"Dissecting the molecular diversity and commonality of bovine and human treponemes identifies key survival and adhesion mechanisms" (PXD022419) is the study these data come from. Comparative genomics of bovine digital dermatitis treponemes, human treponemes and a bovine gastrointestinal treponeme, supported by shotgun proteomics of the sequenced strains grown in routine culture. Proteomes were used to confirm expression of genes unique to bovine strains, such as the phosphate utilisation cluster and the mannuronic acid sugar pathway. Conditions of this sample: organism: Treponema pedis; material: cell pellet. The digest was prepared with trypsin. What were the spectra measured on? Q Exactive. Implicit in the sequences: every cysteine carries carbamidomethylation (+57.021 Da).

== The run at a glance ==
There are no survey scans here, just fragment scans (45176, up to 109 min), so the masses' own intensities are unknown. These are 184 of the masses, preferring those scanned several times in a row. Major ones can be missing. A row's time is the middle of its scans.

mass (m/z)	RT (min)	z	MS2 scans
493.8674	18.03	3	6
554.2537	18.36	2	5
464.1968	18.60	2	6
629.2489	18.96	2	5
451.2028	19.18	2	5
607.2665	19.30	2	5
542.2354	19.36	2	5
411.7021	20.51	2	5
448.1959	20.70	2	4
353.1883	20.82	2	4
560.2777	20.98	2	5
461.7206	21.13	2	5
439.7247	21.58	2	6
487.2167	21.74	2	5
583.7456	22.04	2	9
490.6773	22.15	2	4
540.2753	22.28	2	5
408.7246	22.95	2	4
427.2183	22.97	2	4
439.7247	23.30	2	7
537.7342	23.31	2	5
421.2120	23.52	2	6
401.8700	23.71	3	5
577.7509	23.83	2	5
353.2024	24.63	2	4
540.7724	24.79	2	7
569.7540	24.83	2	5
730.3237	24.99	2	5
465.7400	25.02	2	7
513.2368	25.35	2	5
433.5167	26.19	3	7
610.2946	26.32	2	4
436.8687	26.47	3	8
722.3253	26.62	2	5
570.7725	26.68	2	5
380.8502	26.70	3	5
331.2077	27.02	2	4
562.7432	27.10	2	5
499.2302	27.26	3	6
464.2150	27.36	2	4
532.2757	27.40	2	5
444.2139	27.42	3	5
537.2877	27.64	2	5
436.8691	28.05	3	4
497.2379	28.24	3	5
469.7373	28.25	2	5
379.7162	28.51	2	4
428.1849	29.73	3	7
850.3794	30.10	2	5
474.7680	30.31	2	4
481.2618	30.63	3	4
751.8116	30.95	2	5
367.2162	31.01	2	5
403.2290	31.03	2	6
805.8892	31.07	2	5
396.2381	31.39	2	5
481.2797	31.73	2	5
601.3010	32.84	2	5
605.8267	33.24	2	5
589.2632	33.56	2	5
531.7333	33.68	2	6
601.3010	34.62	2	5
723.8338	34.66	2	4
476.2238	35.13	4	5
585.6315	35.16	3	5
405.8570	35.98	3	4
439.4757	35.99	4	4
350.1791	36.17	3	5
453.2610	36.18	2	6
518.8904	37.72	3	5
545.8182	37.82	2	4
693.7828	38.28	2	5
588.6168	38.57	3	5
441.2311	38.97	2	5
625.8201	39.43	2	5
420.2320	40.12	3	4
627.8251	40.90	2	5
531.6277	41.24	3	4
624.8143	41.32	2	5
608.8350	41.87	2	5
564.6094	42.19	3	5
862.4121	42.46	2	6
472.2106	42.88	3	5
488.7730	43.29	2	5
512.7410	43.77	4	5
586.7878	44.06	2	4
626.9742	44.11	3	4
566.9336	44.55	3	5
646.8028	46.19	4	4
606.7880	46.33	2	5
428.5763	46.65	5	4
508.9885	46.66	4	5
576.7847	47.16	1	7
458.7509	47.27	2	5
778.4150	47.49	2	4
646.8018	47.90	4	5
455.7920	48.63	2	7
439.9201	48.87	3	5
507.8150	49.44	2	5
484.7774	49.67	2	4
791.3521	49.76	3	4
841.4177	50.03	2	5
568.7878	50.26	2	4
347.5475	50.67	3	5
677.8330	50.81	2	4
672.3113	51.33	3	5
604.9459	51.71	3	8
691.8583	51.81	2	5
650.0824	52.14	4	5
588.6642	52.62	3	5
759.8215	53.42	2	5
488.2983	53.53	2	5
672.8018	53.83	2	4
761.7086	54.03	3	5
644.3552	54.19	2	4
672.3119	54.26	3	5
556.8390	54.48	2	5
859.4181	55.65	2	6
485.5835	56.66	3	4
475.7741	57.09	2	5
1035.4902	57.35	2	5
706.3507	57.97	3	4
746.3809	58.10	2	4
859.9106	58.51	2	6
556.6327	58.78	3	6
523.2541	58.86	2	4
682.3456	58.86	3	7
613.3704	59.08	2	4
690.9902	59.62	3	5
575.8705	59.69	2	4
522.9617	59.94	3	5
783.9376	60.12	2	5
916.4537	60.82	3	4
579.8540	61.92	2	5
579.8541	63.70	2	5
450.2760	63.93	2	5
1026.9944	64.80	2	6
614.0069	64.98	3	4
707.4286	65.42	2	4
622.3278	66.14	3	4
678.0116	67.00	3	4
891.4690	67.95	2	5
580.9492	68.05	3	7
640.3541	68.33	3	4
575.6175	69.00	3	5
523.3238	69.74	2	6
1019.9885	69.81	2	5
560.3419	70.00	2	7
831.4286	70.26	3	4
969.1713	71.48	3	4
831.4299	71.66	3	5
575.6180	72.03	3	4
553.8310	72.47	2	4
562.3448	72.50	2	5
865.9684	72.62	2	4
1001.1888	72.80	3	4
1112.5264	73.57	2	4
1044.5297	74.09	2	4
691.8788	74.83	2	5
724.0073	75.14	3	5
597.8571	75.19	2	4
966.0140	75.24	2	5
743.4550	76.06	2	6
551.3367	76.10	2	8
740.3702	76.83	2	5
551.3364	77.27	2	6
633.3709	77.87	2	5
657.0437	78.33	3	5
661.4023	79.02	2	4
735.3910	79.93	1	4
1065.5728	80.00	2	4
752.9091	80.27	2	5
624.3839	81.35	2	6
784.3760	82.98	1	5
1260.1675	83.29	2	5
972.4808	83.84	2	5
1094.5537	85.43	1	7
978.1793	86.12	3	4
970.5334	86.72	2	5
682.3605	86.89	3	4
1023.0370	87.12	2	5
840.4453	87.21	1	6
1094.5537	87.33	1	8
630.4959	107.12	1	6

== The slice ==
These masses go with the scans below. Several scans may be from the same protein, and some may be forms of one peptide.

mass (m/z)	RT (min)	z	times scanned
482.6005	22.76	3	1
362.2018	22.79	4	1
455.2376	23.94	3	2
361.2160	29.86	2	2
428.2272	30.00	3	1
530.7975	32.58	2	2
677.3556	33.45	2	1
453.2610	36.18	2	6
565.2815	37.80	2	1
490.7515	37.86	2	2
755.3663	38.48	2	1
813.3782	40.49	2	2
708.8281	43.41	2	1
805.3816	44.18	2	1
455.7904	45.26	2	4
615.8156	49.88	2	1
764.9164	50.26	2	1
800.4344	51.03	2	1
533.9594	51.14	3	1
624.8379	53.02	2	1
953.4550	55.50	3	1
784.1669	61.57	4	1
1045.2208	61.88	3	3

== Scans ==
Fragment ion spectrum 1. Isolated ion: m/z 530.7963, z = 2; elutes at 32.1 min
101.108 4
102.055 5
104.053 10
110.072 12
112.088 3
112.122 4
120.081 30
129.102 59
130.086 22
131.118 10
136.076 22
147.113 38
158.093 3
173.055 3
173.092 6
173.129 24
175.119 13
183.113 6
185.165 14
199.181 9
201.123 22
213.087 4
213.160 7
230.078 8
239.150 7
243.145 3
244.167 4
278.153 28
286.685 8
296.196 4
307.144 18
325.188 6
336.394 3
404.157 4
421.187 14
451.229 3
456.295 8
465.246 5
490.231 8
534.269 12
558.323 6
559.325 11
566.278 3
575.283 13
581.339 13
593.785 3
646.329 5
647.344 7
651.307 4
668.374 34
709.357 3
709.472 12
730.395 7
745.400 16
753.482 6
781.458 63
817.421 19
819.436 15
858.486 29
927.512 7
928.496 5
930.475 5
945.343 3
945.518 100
Ranking: {"IQTALLNCK": "95%"}
Source protein: Lipoprotein (TPE_0281, S5ZJQ0, Treponema pedis)
Fragment assignments: 147.11 -> y1 | 307.14 -> y2 | 421.19 -> y3 | 534.27 -> y4 | 647.34 -> y5 | 819.44 -> y7 | 129.10 -> y1-H2O | 130.09 -> y1-NH3 | 404.16 -> y3-NH3 | 930.48 -> y8-NH3 | 465.25 -> y8-H2O 2+ | 325.19 -> b3-H2O | 101.11 -> Imm-K
Probably co-isolated: ISLVRPDMK, 2+, precursor 529.81. Ions: 201.12 -> b2 | 278.15 -> y2 | 490.23 -> y4 | 646.33 -> y5 | 745.40 -> y6 | 781.46 -> b7 | 858.49 -> y7 | 945.52 -> y8

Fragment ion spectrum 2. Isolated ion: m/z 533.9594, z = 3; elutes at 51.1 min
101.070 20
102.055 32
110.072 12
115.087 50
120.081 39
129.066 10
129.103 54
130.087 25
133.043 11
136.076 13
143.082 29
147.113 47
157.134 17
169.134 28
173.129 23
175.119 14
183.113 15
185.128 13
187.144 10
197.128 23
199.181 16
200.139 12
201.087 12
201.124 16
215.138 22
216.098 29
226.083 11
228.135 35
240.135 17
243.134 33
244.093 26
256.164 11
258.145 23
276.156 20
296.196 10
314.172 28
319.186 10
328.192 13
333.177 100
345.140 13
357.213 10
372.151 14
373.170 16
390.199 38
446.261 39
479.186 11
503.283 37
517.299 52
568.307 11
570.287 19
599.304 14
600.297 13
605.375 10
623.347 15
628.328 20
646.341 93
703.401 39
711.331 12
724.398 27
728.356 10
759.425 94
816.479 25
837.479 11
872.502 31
Ranking: {"AALTNEQIIEAIGEK": "99%"}
Source protein: Large ribosomal subunit protein bL12 (rplL, S5ZY58, Treponema pedis)
Fragment assignments: 147.11 -> y1 | 276.16 -> y2 | 333.18 -> y3 | 446.26 -> y4 | 517.30 -> y5 | 646.34 -> y6 | 759.43 -> y7 | 872.50 -> y8 | 143.08 -> b2 | 256.16 -> b3 | 357.21 -> b4 | 600.30 -> b6 | 728.36 -> b7 | 129.10 -> y1-H2O | 130.09 -> y1-NH3 | 258.15 -> y2-H2O | 628.33 -> y6-H2O | 711.33 -> b7-NH3 | 115.09 -> a2 | 157.13 -> int(AL-CO) | 185.13 -> int(AL) | 187.14 -> int(LT-CO) | 197.13 -> int(LT-H2O) | 201.09 -> int(EA) | 215.14 -> int(LT) | 216.10 -> int(TN) | 226.08 -> int(NE-H2O) | 243.13 -> int(IE) | 244.09 -> int(NE) | 314.17 -> int(IEA) | 345.14 -> int(TNE) | 372.15 -> int(NEQ) | 101.07 -> Imm-Q | 102.06 -> Imm-E
Probably co-isolated: QKDTLPVLSIINEK, 3+, precursor 533.31. Ions: 390.20 -> y3 | 503.28 -> y4 | 703.40 -> y6 | 816.48 -> y7

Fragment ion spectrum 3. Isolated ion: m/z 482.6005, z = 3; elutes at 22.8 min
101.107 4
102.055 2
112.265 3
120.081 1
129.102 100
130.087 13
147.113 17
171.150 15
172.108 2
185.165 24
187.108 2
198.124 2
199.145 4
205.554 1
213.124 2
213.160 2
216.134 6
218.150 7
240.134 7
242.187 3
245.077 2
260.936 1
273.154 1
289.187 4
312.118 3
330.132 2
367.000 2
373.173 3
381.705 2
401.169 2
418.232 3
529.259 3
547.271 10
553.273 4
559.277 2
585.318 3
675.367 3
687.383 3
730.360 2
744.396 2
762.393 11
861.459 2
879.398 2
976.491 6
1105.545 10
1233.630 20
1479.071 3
Ranking: {"VLKEDVSKEEAAK": "99%"}
Source protein: Large ribosomal subunit protein bL12 (rplL, S5ZY58, Treponema pedis)
Fragment assignments: 147.11 -> y1 | 218.15 -> y2 | 289.19 -> y3 | 418.23 -> y4 | 547.27 -> y5 | 675.37 -> y6 | 762.39 -> y7 | 381.71 -> y7 2+ | 861.46 -> y8 | 976.49 -> y9 | 1105.55 -> y10 | 553.27 -> y10 2+ | 1233.63 -> y11 | 213.16 -> b2 | 585.32 -> b5 | 129.10 -> y1-H2O | 130.09 -> y1-NH3 | 529.26 -> y5-H2O | 744.40 -> y7-H2O | 185.17 -> a2 | 187.11 -> int(VS) | 198.12 -> int(SK-H2O) | 216.13 -> int(SK) | 242.19 -> int(LK) | 245.08 -> int(ED) | 312.12 -> int(EEA-H2O) | 330.13 -> int(EEA) | 373.17 -> int(KED) | 401.17 -> int(EEAA) | 101.11 -> Imm-K | 102.06 -> Imm-E

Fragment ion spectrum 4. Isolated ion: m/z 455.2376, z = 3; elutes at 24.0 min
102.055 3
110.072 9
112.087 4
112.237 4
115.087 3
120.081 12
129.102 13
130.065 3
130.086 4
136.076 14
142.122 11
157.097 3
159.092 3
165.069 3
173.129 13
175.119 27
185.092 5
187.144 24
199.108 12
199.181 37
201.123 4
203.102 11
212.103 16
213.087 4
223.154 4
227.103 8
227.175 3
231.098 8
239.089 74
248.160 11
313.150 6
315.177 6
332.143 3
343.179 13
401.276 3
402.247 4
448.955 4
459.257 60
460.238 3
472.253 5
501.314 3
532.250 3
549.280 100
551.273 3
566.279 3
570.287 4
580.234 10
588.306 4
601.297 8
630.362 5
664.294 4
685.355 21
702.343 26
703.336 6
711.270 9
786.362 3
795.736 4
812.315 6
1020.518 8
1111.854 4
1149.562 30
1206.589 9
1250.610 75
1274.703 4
Ranking: {"ITETVRDPNYR": "99%"}
Source protein: TldD/PmbA (TPE_1904, S6A0U9, Treponema pedis)
Fragment assignments: 175.12 -> y1 | 549.28 -> y4 | 664.29 -> y5 | 460.24 -> y7 2+ | 1020.52 -> y8 | 1149.56 -> y9 | 1250.61 -> y10 | 532.25 -> y4-NH3 | 566.28 -> y9-H2O 2+ | 187.14 -> a2 | 332.14 -> int(TET) | 472.25 -> int(TVRD) | 102.06 -> Imm-E | 112.09 -> Imm-R-NH3 | 136.08 -> Imm-Y

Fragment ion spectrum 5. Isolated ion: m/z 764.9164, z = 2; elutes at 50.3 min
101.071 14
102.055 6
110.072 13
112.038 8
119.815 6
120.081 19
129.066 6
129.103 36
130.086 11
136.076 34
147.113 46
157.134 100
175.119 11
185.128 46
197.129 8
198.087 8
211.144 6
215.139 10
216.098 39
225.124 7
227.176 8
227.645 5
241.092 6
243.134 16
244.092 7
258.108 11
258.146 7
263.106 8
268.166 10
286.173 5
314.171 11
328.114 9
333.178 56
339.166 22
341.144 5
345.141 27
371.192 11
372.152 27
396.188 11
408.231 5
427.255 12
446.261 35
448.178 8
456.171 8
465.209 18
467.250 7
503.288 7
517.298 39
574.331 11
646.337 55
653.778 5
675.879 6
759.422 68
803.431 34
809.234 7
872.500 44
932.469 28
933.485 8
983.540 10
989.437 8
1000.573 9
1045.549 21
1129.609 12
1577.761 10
Against scan 2, the neutral mass is about 71.04 Da lighter. Recurring here: scan 2's y1, y3, y4, y5, y6, y7 and y8. Moved by the same mass: that scan's b3 to 185.13 (b2 here), b4 to 286.17 (b3 here).
Ranking: {"ALTNEQIIEAIGEK": "99%"}
Source protein: Large ribosomal subunit protein bL12 (rplL, S5ZY58, Treponema pedis)
Fragment assignments: 147.11 -> y1 | 333.18 -> y3 | 446.26 -> y4 | 517.30 -> y5 | 646.34 -> y6 | 759.42 -> y7 | 872.50 -> y8 | 1000.57 -> y9 | 1129.61 -> y10 | 185.13 -> b2 | 286.17 -> b3 | 129.10 -> y1-H2O | 130.09 -> y1-NH3 | 258.15 -> y2-H2O | 983.54 -> y9-NH3 | 268.17 -> b3-H2O | 157.13 -> a2 | 197.13 -> int(LT-H2O) | 198.09 -> int(TN-H2O) | 215.14 -> int(LT) | 216.10 -> int(TN) | 225.12 -> int(IE-H2O) | 227.18 -> int(II) | 243.13 -> int(IE) | 244.09 -> int(NE) | 258.11 -> int(EQ) | 314.17 -> int(IEA) | 345.14 -> int(TNE) | 371.19 -> int(EQI) | 372.15 -> int(NEQ) | 427.26 -> int(IIEA) | 101.07 -> Imm-Q | 102.06 -> Imm-E

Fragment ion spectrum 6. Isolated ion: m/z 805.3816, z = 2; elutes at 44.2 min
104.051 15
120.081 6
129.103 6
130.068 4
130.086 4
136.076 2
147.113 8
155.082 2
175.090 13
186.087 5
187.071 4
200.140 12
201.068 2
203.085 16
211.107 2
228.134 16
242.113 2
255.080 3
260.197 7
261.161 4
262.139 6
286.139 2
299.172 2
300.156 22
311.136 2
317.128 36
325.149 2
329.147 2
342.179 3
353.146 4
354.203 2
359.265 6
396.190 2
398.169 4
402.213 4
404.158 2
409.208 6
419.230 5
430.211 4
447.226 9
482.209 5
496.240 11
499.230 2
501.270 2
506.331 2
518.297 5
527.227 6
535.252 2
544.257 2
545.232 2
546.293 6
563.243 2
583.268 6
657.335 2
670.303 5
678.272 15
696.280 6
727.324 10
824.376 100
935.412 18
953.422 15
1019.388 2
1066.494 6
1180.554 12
Ranking: {"MANLNLEPGSSSFDK": "99%"}
Source protein: TldD/PmbA (TPE_1904, S6A0U9, Treponema pedis)
Fragment assignments: 147.11 -> y1 | 262.14 -> y2 | 409.21 -> y3 | 496.24 -> y4 | 583.27 -> y5 | 670.30 -> y6 | 727.32 -> y7 | 824.38 -> y8 | 953.42 -> y9 | 1066.49 -> y10 | 1180.55 -> y11 | 203.09 -> b2 | 317.13 -> b3 | 430.21 -> b4 | 544.26 -> b5 | 657.34 -> b6 | 129.10 -> y1-H2O | 130.09 -> y1-NH3 | 935.41 -> y9-H2O | 527.23 -> b5-NH3 | 175.09 -> a2 | 155.08 -> int(PG) | 186.09 -> int(AN) | 200.14 -> int(NL-CO) | 228.13 -> int(NL) | 242.11 -> int(PGS) | 299.17 -> int(ANL) | 329.15 -> int(PGSS) | 342.18 -> int(NLN) | 563.24 -> int(PGSSSF) | 104.05 -> Imm-M | 120.08 -> Imm-F

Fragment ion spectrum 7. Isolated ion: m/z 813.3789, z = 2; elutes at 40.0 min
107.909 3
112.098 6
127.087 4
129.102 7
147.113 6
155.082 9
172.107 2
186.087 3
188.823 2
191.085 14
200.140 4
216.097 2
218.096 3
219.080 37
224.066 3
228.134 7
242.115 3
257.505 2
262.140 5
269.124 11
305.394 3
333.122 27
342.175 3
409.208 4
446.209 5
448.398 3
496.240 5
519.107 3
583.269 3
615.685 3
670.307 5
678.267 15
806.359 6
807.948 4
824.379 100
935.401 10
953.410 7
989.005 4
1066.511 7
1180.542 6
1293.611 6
Compared with scan 6, this peptide measures about 15.99 Da heavier. Shared peaks include scan 6's y3, y4, y5, y6, y8, y9, y10 and y11. Shifted by that mass: scan 6's b2 to 219.08, b3 to 333.12, b4 to 446.21.
Ranking: {"M(ox)ANLNLEPGSSSFDK": "99%"}
Source protein: TldD/PmbA (TPE_1904, S6A0U9, Treponema pedis)
Fragment assignments: 147.11 -> y1 | 262.14 -> y2 | 409.21 -> y3 | 496.24 -> y4 | 583.27 -> y5 | 670.31 -> y6 | 824.38 -> y8 | 953.41 -> y9 | 1066.51 -> y10 | 1180.54 -> y11 | 1293.61 -> y12 | 219.08 -> b2 | 333.12 -> b3 | 446.21 -> b4 | 129.10 -> y1-H2O | 806.36 -> y8-H2O | 935.40 -> y9-H2O | 155.08 -> b2-CH4SO | 269.12 -> b3-CH4SO | 191.09 -> a2 | 186.09 -> int(AN) | 200.14 -> int(NL-CO) | 228.13 -> int(NL) | 242.12 -> int(PGS) | 342.18 -> int(NLN)

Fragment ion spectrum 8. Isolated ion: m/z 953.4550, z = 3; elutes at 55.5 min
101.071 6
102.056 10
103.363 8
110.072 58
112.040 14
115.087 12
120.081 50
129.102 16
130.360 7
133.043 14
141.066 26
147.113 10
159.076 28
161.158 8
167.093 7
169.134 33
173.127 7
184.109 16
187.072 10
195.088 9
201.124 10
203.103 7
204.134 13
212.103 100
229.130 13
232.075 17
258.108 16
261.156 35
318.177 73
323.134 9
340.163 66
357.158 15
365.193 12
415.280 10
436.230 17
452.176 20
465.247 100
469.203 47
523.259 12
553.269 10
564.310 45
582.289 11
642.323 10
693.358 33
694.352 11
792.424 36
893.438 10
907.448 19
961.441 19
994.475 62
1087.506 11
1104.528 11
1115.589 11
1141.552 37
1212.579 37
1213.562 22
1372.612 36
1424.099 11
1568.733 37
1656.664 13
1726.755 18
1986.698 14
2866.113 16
Ranking: {"GEPNQEIAVGHASPVCAFSDVEVFGGGK": "99%"}
Source protein: TldD/PmbA (TPE_1904, S6A0U9, Treponema pedis)
Fragment assignments: 147.11 -> y1 | 204.13 -> y2 | 261.16 -> y3 | 318.18 -> y4 | 465.25 -> y5 | 564.31 -> y6 | 693.36 -> y7 | 792.42 -> y8 | 907.45 -> y9 | 994.48 -> y10 | 1141.55 -> y11 | 1212.58 -> y12 | 1372.61 -> y13 | 1568.73 -> y15 | 187.07 -> b2 | 129.10 -> y1-H2O | 159.08 -> a2 | 167.09 -> int(GH-CO) | 184.11 -> int(PN-CO) | 195.09 -> int(GH) | 212.10 -> int(PN) | 232.08 -> int(CA) | 258.11 -> int(QE) | 340.16 -> int(PNQ) | 357.16 -> int(PVC) | 365.19 -> int(AVGH) | 469.20 -> int(EPNQ) | 582.29 -> int(PNQEI) | 101.07 -> Imm-Q | 102.06 -> Imm-E | 110.07 -> Imm-H | 120.08 -> Imm-F | 133.04 -> Imm-C(cam)

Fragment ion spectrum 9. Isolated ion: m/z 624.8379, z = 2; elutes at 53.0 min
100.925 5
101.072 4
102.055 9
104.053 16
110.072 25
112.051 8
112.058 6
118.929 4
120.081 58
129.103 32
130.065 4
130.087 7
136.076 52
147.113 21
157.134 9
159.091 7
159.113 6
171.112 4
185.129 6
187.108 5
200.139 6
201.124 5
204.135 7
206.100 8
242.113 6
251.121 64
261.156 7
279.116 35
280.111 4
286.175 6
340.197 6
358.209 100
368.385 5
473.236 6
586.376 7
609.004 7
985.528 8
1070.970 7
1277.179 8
Ranking: {"MFVSVVIDPGGK": "95%"}
Source protein: CRISPR-associated protein Cas2 (TPE_1977, S6A4H8, Treponema pedis)
Fragment assignments: 147.11 -> y1 | 204.14 -> y2 | 261.16 -> y3 | 358.21 -> y4 | 473.24 -> y5 | 279.12 -> b2 | 129.10 -> y1-H2O | 130.09 -> y1-NH3 | 187.11 -> y2-NH3 | 340.20 -> y4-H2O | 251.12 -> a2 | 286.18 -> int(VSV) | 104.05 -> Imm-M | 120.08 -> Imm-F

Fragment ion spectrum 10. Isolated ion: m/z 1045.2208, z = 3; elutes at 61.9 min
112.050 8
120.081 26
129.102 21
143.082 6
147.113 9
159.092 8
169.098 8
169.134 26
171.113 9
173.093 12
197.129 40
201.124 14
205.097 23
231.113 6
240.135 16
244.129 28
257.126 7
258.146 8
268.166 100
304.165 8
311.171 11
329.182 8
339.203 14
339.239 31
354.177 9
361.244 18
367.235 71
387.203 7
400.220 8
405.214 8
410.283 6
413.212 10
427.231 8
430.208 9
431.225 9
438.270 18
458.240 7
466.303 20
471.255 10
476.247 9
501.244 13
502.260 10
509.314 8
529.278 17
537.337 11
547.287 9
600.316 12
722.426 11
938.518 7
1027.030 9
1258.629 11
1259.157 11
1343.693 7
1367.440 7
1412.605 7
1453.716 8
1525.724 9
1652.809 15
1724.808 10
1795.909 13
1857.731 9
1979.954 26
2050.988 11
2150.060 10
Ranking: {"FGVTAAAPVAVVAGGAAAGAAEEEKTEFTVTLK": "90%"}
Source protein: Large ribosomal subunit protein bL12 (rplL, S5ZY58, Treponema pedis)
Fragment assignments: 147.11 -> y1 | 361.24 -> y3 | 938.52 -> y8 | 205.10 -> b2 | 304.17 -> b3 | 405.21 -> b4 | 476.25 -> b5 | 547.29 -> b6 | 129.10 -> y1-H2O | 387.20 -> b4-H2O | 458.24 -> b5-H2O | 529.28 -> b6-H2O | 600.32 -> b7-H2O | 240.14 -> int(AAP) | 244.13 -> int(TAA) | 257.13 -> int(AGGA) | 258.15 -> int(GVT) | 268.17 -> int(APV) | 311.17 -> int(AAAP) | 329.18 -> int(GVTA) | 339.20 -> int(AAPV) | 367.24 -> int(PVAV) | 466.30 -> int(PVAVV) | 537.34 -> int(PVAVVA) | 120.08 -> Imm-F

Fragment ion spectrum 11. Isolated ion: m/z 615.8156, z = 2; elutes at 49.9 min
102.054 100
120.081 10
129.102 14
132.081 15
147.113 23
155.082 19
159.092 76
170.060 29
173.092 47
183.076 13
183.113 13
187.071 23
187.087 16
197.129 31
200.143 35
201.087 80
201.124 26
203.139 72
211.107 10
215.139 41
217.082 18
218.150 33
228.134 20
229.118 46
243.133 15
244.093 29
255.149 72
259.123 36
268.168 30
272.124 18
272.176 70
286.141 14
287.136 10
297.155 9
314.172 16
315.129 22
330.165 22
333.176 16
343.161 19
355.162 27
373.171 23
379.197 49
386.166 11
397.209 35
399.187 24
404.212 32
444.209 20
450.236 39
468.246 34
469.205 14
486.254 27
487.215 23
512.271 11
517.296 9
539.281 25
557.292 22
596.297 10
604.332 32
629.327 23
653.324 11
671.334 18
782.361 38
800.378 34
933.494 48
Ranking: {"EAITAAGGEVEIA": "99%"}
Source protein: Large ribosomal subunit protein bL12 (rplL, S5ZY58, Treponema pedis)
Fragment assignments: 203.14 -> y2 | 201.09 -> b2 | 314.17 -> b3 | 486.25 -> b5 | 557.29 -> b6 | 671.33 -> b8 | 800.38 -> b9 | 183.08 -> b2-H2O | 397.21 -> b4-H2O | 468.25 -> b5-H2O | 539.28 -> b6-H2O | 596.30 -> b7-H2O | 653.32 -> b8-H2O | 782.36 -> b9-H2O | 102.05 -> a1 | 173.09 -> a2 | 244.09 -> int(GGE) | 286.14 -> int(GEV) | 315.13 -> int(AGGE) | 343.16 -> int(GGEV)

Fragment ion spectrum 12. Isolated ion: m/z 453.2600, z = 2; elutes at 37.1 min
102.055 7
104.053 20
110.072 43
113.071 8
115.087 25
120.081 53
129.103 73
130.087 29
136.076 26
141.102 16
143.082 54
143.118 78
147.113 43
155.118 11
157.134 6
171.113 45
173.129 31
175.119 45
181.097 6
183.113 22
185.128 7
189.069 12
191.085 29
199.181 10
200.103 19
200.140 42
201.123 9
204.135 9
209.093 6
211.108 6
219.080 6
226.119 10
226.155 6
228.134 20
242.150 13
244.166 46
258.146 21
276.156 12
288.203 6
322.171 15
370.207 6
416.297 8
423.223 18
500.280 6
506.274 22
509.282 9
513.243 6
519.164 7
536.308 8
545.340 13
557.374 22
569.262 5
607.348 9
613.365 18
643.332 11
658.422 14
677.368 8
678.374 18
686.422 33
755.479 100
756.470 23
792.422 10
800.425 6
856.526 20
Ranking: {"LNAALFEK": "99%"}
Source protein: M23/M37 peptidase (TPE_2359, S6A1P8, Treponema pedis)
Fragment assignments: 147.11 -> y1 | 276.16 -> y2 | 423.22 -> y3 | 536.31 -> y4 | 607.35 -> y5 | 678.37 -> y6 | 792.42 -> y7 | 228.13 -> b2 | 370.21 -> b4 | 129.10 -> y1-H2O | 130.09 -> y1-NH3 | 258.15 -> y2-H2O | 211.11 -> b2-NH3 | 200.14 -> a2 | 102.06 -> Imm-E | 120.08 -> Imm-F
Probably co-isolated: AVAAGMTPLELKR, 3+, precursor 452.93. Ions: 171.11 -> b2 | 175.12 -> y1 | 242.15 -> b3 | 416.30 -> y3 | 545.34 -> y4 | 658.42 -> y5 | 755.48 -> y6 | 856.53 -> y7

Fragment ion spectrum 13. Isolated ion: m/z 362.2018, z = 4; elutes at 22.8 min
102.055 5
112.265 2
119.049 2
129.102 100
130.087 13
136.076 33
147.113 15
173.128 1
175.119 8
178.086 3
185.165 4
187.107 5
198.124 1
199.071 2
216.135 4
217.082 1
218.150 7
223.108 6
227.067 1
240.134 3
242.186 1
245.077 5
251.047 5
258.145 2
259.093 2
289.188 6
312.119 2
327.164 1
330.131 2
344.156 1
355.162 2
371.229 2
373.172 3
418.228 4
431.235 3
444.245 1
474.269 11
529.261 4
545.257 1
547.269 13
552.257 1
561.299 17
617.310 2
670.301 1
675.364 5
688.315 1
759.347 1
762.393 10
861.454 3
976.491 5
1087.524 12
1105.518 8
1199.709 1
The same neutral mass as scan 3, at another charge and at about the same time. Shared peaks include scan 3's y2, y3, y4, y5, y6, y7, y8 and y9.
Ranking: {"VLKEDVSKEEAAK": "99%"}
Source protein: Large ribosomal subunit protein bL12 (rplL, S5ZY58, Treponema pedis)
Fragment assignments: 147.11 -> y1 | 218.15 -> y2 | 289.19 -> y3 | 418.23 -> y4 | 547.27 -> y5 | 675.36 -> y6 | 762.39 -> y7 | 861.45 -> y8 | 431.24 -> y8 2+ | 976.49 -> y9 | 1105.52 -> y10 | 617.31 -> y11 2+ | 129.10 -> y1-H2O | 130.09 -> y1-NH3 | 529.26 -> y5-H2O | 1087.52 -> y10-H2O | 185.17 -> a2 | 312.12 -> int(EEA-H2O) | 330.13 -> int(EEA) | 355.16 -> int(KED-H2O) | 371.23 -> int(LKE) | 373.17 -> int(KED) | 444.25 -> int(VSKE) | 102.06 -> Imm-E

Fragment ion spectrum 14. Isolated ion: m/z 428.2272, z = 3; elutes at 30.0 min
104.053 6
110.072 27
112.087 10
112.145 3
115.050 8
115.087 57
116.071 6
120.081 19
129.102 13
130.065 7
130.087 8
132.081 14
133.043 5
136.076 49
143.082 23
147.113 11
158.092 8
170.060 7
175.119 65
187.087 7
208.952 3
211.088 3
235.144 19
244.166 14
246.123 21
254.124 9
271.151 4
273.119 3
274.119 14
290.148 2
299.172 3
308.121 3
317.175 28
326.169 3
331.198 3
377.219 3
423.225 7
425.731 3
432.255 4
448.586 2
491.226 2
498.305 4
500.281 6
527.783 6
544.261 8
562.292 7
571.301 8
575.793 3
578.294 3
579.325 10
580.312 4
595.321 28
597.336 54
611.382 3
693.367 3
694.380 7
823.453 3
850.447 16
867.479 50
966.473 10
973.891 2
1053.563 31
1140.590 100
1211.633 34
Ranking: {"AASWNRPPIDR": "99%"}
Source protein: TldD/PmbA (TPE_1904, S6A0U9, Treponema pedis)
Fragment assignments: 175.12 -> y1 | 290.15 -> y2 | 500.28 -> y4 | 597.34 -> y5 | 299.17 -> y5 2+ | 377.22 -> y6 2+ | 867.48 -> y7 | 1053.56 -> y8 | 1140.59 -> y9 | 1211.63 -> y10 | 143.08 -> b2 | 158.09 -> y1-NH3 | 273.12 -> y2-NH3 | 579.33 -> y5-H2O | 580.31 -> y5-NH3 | 850.45 -> y7-NH3 | 425.73 -> y7-NH3 2+ | 562.29 -> y9-NH3 2+ | 115.09 -> a2 | 246.12 -> int(SW-CO) | 271.15 -> int(NR) | 274.12 -> int(SW) | 326.17 -> int(PID) | 423.23 -> int(PPID) | 544.26 -> int(SWNR) | 112.09 -> Imm-R-NH3

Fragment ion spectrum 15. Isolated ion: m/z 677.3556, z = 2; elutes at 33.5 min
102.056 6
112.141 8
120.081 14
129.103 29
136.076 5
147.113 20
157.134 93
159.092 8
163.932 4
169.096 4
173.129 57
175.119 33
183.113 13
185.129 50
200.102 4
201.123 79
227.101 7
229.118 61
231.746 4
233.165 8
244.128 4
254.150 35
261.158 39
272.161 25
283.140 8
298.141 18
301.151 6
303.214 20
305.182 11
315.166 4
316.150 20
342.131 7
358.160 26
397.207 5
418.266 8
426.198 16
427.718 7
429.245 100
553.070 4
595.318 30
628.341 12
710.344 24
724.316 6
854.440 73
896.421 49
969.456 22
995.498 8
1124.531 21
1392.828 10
Ranking: {"ALSIDPEAQPANK": "99%"}
Source protein: Lipoprotein (TPE_0281, S5ZJQ0, Treponema pedis)
Fragment assignments: 147.11 -> y1 | 261.16 -> y2 | 429.25 -> y4 | 628.34 -> y6 | 854.44 -> y8 | 427.72 -> y8 2+ | 969.46 -> y9 | 185.13 -> b2 | 272.16 -> b3 | 129.10 -> y1-H2O | 244.13 -> y2-NH3 | 315.17 -> y3-NH3 | 254.15 -> b3-H2O | 157.13 -> a2 | 169.10 -> int(PA) | 173.13 -> int(LS-CO) | 183.11 -> int(LS-H2O) | 200.10 -> int(AQ) | 201.12 -> int(LS) | 227.10 -> int(PE) | 283.14 -> int(PAN) | 298.14 -> int(PEA) | 316.15 -> int(SID) | 342.13 -> int(DPE) | 426.20 -> int(PEAQ) | 102.06 -> Imm-E
Probably co-isolated: VEEVWDYEKR, 2+, precursor 676.83. Ions: 175.12 -> y1 | 229.12 -> b2 | 303.21 -> y2 | 358.16 -> b3 | 595.32 -> y4 | 710.34 -> y5 | 896.42 -> y6 | 995.50 -> y7 | 1124.53 -> y8

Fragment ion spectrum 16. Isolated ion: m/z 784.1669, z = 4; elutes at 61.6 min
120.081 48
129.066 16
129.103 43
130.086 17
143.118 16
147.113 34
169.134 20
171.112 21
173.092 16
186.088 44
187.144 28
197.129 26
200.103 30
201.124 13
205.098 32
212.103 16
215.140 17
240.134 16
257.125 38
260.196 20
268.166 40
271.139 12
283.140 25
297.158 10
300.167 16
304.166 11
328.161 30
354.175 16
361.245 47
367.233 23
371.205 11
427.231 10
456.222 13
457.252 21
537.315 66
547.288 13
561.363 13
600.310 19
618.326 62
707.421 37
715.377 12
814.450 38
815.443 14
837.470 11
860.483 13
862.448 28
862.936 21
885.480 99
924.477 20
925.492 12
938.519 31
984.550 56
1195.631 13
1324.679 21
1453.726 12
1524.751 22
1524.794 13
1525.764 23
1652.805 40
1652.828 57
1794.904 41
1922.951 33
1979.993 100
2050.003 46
The same neutral mass as scan 10, at another charge and at about the same time. The peaks in common include that scan's b2, b3, b6, y1, y3 and y8.
Ranking: {"FGVTAAAPVAVVAGGAAAGAAEEEKTEFTVTLK": "99%"}
Source protein: Large ribosomal subunit protein bL12 (rplL, S5ZY58, Treponema pedis)
Fragment assignments: 147.11 -> y1 | 260.20 -> y2 | 361.25 -> y3 | 561.36 -> y5 | 837.47 -> y7 | 938.52 -> y8 | 1453.73 -> y12 | 1524.79 -> y13 | 1652.83 -> y15 | 862.45 -> y16 2+ | 1794.90 -> y17 | 1922.95 -> y19 | 1979.99 -> y20 | 205.10 -> b2 | 304.17 -> b3 | 547.29 -> b6 | 618.33 -> b7 | 715.38 -> b8 | 814.45 -> b9 | 885.48 -> b10 | 984.55 -> b11 | 129.10 -> y1-H2O | 130.09 -> y1-NH3 | 924.48 -> y18-H2O 2+ | 600.31 -> b7-H2O | 2050.00 -> b24-H2O | 129.07 -> int(AG) | 143.12 -> int(VA-CO) | 169.13 -> int(PV-CO) | 171.11 -> int(VA) | 173.09 -> int(TA) | 186.09 -> int(AGG) | 187.14 -> int(TL-CO) | 197.13 -> int(PV) | 200.10 -> int(GAA) | 201.12 -> int(VT) | 215.14 -> int(TL) | 240.13 -> int(AAP) | 257.13 -> int(AGGA) | 268.17 -> int(APV) | 271.14 -> int(GAAA) | 367.23 -> int(PVAV) | 120.08 -> Imm-F

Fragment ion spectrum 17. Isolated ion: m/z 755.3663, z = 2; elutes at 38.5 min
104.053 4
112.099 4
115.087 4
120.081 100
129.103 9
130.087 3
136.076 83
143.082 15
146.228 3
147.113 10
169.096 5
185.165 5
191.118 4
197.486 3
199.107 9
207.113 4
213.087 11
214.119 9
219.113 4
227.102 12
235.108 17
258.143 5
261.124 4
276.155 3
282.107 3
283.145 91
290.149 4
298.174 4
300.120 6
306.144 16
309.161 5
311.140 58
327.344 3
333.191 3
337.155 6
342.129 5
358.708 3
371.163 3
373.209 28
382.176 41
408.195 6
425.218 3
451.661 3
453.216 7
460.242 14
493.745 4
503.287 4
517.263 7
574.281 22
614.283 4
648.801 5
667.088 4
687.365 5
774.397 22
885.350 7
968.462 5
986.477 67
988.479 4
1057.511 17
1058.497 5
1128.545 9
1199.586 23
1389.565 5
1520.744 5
Ranking: {"FYAAAPDSLGGSPEK": "99%"}
Source protein: Lipoprotein (TPE_0281, S5ZJQ0, Treponema pedis)
Fragment assignments: 147.11 -> y1 | 276.16 -> y2 | 373.21 -> y3 | 460.24 -> y4 | 517.26 -> y5 | 574.28 -> y6 | 687.37 -> y7 | 774.40 -> y8 | 986.48 -> y10 | 493.75 -> y10 2+ | 1057.51 -> y11 | 1128.55 -> y12 | 1199.59 -> y13 | 311.14 -> b2 | 382.18 -> b3 | 453.22 -> b4 | 129.10 -> y1-H2O | 130.09 -> y1-NH3 | 258.14 -> y2-H2O | 968.46 -> y10-H2O | 283.15 -> a2 | 425.22 -> a4 | 115.09 -> int(AA-CO) | 143.08 -> int(AA) | 169.10 -> int(AP) | 199.11 -> int(PE-CO) | 207.11 -> int(YA-CO) | 213.09 -> int(PD) | 214.12 -> int(AAA) | 227.10 -> int(PE) | 235.11 -> int(YA) | 282.11 -> int(PDS-H2O) | 300.12 -> int(PDS) | 306.14 -> int(YAA) | 120.08 -> Imm-F | 136.08 -> Imm-Y

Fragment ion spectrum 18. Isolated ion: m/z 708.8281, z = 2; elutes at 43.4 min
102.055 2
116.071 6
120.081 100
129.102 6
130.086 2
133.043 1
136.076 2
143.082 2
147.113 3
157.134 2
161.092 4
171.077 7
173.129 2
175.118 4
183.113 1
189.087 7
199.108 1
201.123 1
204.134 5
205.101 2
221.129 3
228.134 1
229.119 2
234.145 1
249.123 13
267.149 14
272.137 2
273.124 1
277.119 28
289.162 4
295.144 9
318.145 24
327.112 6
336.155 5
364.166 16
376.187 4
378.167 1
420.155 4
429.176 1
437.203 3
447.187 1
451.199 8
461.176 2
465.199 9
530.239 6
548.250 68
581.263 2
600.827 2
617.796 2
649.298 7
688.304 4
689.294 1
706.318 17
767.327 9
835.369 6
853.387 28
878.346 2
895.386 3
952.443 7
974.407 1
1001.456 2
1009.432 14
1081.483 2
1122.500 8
Ranking: {"STFEVFGTPSCGK": "99%"}
Source protein: TldD/PmbA (TPE_1904, S6A0U9, Treponema pedis)
Fragment assignments: 147.11 -> y1 | 204.13 -> y2 | 364.17 -> y3 | 451.20 -> y4 | 548.25 -> y5 | 649.30 -> y6 | 706.32 -> y7 | 853.39 -> y8 | 189.09 -> b2 | 336.16 -> b3 | 465.20 -> b4 | 129.10 -> y1-H2O | 130.09 -> y1-NH3 | 530.24 -> y5-H2O | 688.30 -> y7-H2O | 689.29 -> y7-NH3 | 835.37 -> y8-H2O | 171.08 -> b2-H2O | 318.15 -> b3-H2O | 447.19 -> b4-H2O | 161.09 -> a2 | 437.20 -> a4 | 199.11 -> int(TP) | 201.12 -> int(EV-CO) | 221.13 -> int(TF-CO) | 229.12 -> int(EV) | 249.12 -> int(TF) | 277.12 -> int(FE) | 376.19 -> int(FEV) | 378.17 -> int(TFE) | 102.06 -> Imm-E | 120.08 -> Imm-F | 133.04 -> Imm-C(cam)

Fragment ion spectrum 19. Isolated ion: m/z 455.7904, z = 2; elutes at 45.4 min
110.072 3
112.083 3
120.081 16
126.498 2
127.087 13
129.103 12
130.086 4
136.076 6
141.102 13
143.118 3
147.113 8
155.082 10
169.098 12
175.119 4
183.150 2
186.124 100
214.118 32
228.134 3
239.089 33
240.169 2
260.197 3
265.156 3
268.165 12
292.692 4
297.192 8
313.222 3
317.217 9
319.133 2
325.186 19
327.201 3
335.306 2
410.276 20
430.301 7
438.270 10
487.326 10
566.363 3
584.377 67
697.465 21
Ranking: {"NVIPGLGLK": "99%"}
Source protein: Large ribosomal subunit protein bL12 (rplL, S5ZY58, Treponema pedis)
Fragment assignments: 147.11 -> y1 | 260.20 -> y2 | 317.22 -> y3 | 430.30 -> y4 | 487.33 -> y5 | 584.38 -> y6 | 292.69 -> y6 2+ | 697.47 -> y7 | 214.12 -> b2 | 327.20 -> b3 | 129.10 -> y1-H2O | 130.09 -> y1-NH3 | 186.12 -> a2 | 127.09 -> int(PG-CO) | 155.08 -> int(PG) | 228.13 -> int(GLG) | 268.17 -> int(IPG) | 325.19 -> int(PGLG) | 438.27 -> int(PGLGL)

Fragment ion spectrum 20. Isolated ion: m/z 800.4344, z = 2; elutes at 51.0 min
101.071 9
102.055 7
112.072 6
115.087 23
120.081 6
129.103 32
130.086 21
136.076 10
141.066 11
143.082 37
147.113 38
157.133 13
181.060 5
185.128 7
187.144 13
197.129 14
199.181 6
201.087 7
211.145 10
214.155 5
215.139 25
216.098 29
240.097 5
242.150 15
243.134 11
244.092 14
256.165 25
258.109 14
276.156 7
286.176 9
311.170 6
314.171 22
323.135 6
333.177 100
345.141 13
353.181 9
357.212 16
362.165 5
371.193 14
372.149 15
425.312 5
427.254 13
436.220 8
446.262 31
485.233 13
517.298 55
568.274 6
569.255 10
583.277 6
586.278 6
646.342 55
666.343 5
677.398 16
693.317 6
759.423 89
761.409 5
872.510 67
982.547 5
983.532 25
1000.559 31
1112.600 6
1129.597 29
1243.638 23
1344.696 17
Same neutral mass as scan 2, at another charge and at about the same time. The peaks in common include that scan's y1, y2, y3, y4, y5, y6, y7 and y8.
Ranking: {"AALTNEQIIEAIGEK": "99%"}
Source protein: Large ribosomal subunit protein bL12 (rplL, S5ZY58, Treponema pedis)
Fragment assignments: 147.11 -> y1 | 276.16 -> y2 | 333.18 -> y3 | 446.26 -> y4 | 517.30 -> y5 | 646.34 -> y6 | 759.42 -> y7 | 872.51 -> y8 | 1000.56 -> y9 | 1129.60 -> y10 | 1243.64 -> y11 | 1344.70 -> y12 | 143.08 -> b2 | 256.17 -> b3 | 357.21 -> b4 | 129.10 -> y1-H2O | 130.09 -> y1-NH3 | 982.55 -> y9-H2O | 983.53 -> y9-NH3 | 1112.60 -> y10-NH3 | 583.28 -> b6-NH3 | 115.09 -> a2 | 157.13 -> int(AL-CO) | 185.13 -> int(AL) | 187.14 -> int(LT-CO) | 197.13 -> int(LT-H2O) | 201.09 -> int(EA) | 214.16 -> int(QI-CO) | 215.14 -> int(LT) | 216.10 -> int(TN) | 240.10 -> int(EQ-H2O) | 242.15 -> int(QI) | 243.13 -> int(IE) | 244.09 -> int(NE) | 258.11 -> int(EQ) | 286.18 -> int(ALT) | 314.17 -> int(IEA) | 345.14 -> int(TNE) | 353.18 -> int(EQI-H2O) | 371.19 -> int(EQI) | 372.15 -> int(NEQ) | 427.25 -> int(IIEA) | 485.23 -> int(NEQI) | 101.07 -> Imm-Q | 102.06 -> Imm-E

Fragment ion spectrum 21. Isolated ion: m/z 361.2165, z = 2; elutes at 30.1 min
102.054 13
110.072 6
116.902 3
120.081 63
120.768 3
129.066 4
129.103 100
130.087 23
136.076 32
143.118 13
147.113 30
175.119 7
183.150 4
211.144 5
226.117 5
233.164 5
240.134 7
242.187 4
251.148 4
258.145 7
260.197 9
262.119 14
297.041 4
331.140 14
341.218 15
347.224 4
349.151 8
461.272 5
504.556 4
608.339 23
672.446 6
Ranking: no reliable match

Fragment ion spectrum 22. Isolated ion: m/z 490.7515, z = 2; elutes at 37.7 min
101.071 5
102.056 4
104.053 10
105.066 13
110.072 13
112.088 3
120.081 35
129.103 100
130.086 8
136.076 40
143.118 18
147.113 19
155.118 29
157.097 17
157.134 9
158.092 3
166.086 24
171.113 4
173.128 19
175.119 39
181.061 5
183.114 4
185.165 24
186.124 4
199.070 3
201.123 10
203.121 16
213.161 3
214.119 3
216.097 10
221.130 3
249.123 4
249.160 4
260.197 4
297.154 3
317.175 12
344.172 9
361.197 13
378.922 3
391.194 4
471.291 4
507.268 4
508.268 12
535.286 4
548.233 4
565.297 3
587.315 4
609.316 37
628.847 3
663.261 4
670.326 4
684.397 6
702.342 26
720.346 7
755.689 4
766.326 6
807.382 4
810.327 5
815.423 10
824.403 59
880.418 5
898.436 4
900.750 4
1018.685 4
Ranking: {"GVSQTFWR": "99%"}
Source protein: TldD/PmbA (TPE_1904, S6A0U9, Treponema pedis)
Fragment assignments: 175.12 -> y1 | 361.20 -> y2 | 508.27 -> y3 | 609.32 -> y4 | 824.40 -> y6 | 157.10 -> b2 | 158.09 -> y1-NH3 | 344.17 -> y2-NH3 | 720.35 -> y5-NH3 | 807.38 -> y6-NH3 | 129.10 -> a2 | 216.10 -> int(SQ) | 221.13 -> int(TF-CO) | 249.12 -> int(TF) | 101.07 -> Imm-Q | 112.09 -> Imm-R-NH3 | 120.08 -> Imm-F

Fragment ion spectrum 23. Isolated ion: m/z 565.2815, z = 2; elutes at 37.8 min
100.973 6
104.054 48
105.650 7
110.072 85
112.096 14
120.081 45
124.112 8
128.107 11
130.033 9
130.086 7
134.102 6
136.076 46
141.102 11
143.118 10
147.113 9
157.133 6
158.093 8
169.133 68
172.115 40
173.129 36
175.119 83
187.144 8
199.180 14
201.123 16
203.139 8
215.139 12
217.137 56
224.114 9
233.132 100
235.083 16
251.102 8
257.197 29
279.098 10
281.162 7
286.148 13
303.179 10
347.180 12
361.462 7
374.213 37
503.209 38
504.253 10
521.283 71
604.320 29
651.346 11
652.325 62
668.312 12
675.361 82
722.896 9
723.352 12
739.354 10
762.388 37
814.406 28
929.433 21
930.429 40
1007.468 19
Ranking: {"VTDYYDVVR": "98%"}
Source protein: CRISPR-associated protein Cas2 (TPE_1977, S6A4H8, Treponema pedis)
Fragment assignments: 175.12 -> y1 | 651.35 -> y5 | 814.41 -> y6 | 929.43 -> y7 | 201.12 -> b2 | 158.09 -> y1-NH3 | 173.13 -> a2 | 136.08 -> Imm-Y
Probably co-isolated: M(ox)IINHNM(ox)SAMFAQR, 3+, precursor 565.93. Ions: 303.18 -> y2 | 374.21 -> b3 | 521.28 -> y4 | 652.33 -> y5 | 739.35 -> b6

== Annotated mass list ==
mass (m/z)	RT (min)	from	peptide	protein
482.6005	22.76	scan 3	VLKEDVSKEEAAK	rplL
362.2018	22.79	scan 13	VLKEDVSKEEAAK	rplL
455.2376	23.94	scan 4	ITETVRDPNYR	TldD/PmbA (S6A0U9)
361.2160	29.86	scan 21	unknown	-
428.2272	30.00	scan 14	AASWNRPPIDR	TldD/PmbA (S6A0U9)
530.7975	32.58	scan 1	IQTALLNCK	Lipoprotein (S5ZJQ0)
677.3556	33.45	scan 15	ALSIDPEAQPANK	Lipoprotein (S5ZJQ0)
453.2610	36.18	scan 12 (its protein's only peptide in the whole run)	LNAALFEK	M23/M37 peptidase (S6A1P8) (rests on one peptide)
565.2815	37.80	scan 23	VTDYYDVVR	CRISPR-associated protein Cas2 (S6A4H8)
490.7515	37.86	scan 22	GVSQTFWR	TldD/PmbA (S6A0U9)
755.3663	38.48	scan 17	FYAAAPDSLGGSPEK	Lipoprotein (S5ZJQ0)
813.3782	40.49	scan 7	M(ox)ANLNLEPGSSSFDK	TldD/PmbA (S6A0U9)
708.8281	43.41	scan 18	STFEVFGTPSCGK	TldD/PmbA (S6A0U9)
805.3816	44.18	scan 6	MANLNLEPGSSSFDK	TldD/PmbA (S6A0U9)
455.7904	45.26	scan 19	NVIPGLGLK	rplL
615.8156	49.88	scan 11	EAITAAGGEVEIA	rplL
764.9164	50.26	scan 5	ALTNEQIIEAIGEK	rplL
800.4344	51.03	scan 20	AALTNEQIIEAIGEK	rplL
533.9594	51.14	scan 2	AALTNEQIIEAIGEK	rplL
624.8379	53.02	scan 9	MFVSVVIDPGGK	CRISPR-associated protein Cas2 (S6A4H8)
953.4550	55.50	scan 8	GEPNQEIAVGHASPVCAFSDVEVFGGGK	TldD/PmbA (S6A0U9)
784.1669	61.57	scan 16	FGVTAAAPVAVVAGGAAAGAAEEEKTEFTVTLK	rplL
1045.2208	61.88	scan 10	FGVTAAAPVAVVAGGAAAGAAEEEKTEFTVTLK	rplL

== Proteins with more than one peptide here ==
- Scans 1, 15 and 17: 3 peptides of Lipoprotein (TPE_0281, S5ZJQ0, Treponema pedis). These scans cover residues 165-173, 233-247 and 291-303 of its 327 residues.
- Scans 2, 3, 5, 10, 11, 13, 16, 19 and 20: 6 peptides of Large ribosomal subunit protein bL12 (rplL, S5ZY58, Treponema pedis). These scans cover residues 2-16, 32-64, 81-89, 101-113 and 116-128 of its 128 residues.
- Scans 4, 6, 7, 8, 14, 18 and 22: 6 peptides of TldD/PmbA (TPE_1904, S6A0U9, Treponema pedis). These scans cover residues 358-383, 424-442 and 451-491 of its 491 residues.
- Scans 9 and 23: 2 peptides of CRISPR-associated protein Cas2 (TPE_1977, S6A4H8, Treponema pedis). These scans cover residues 1-12 and 55-63 of its 93 residues.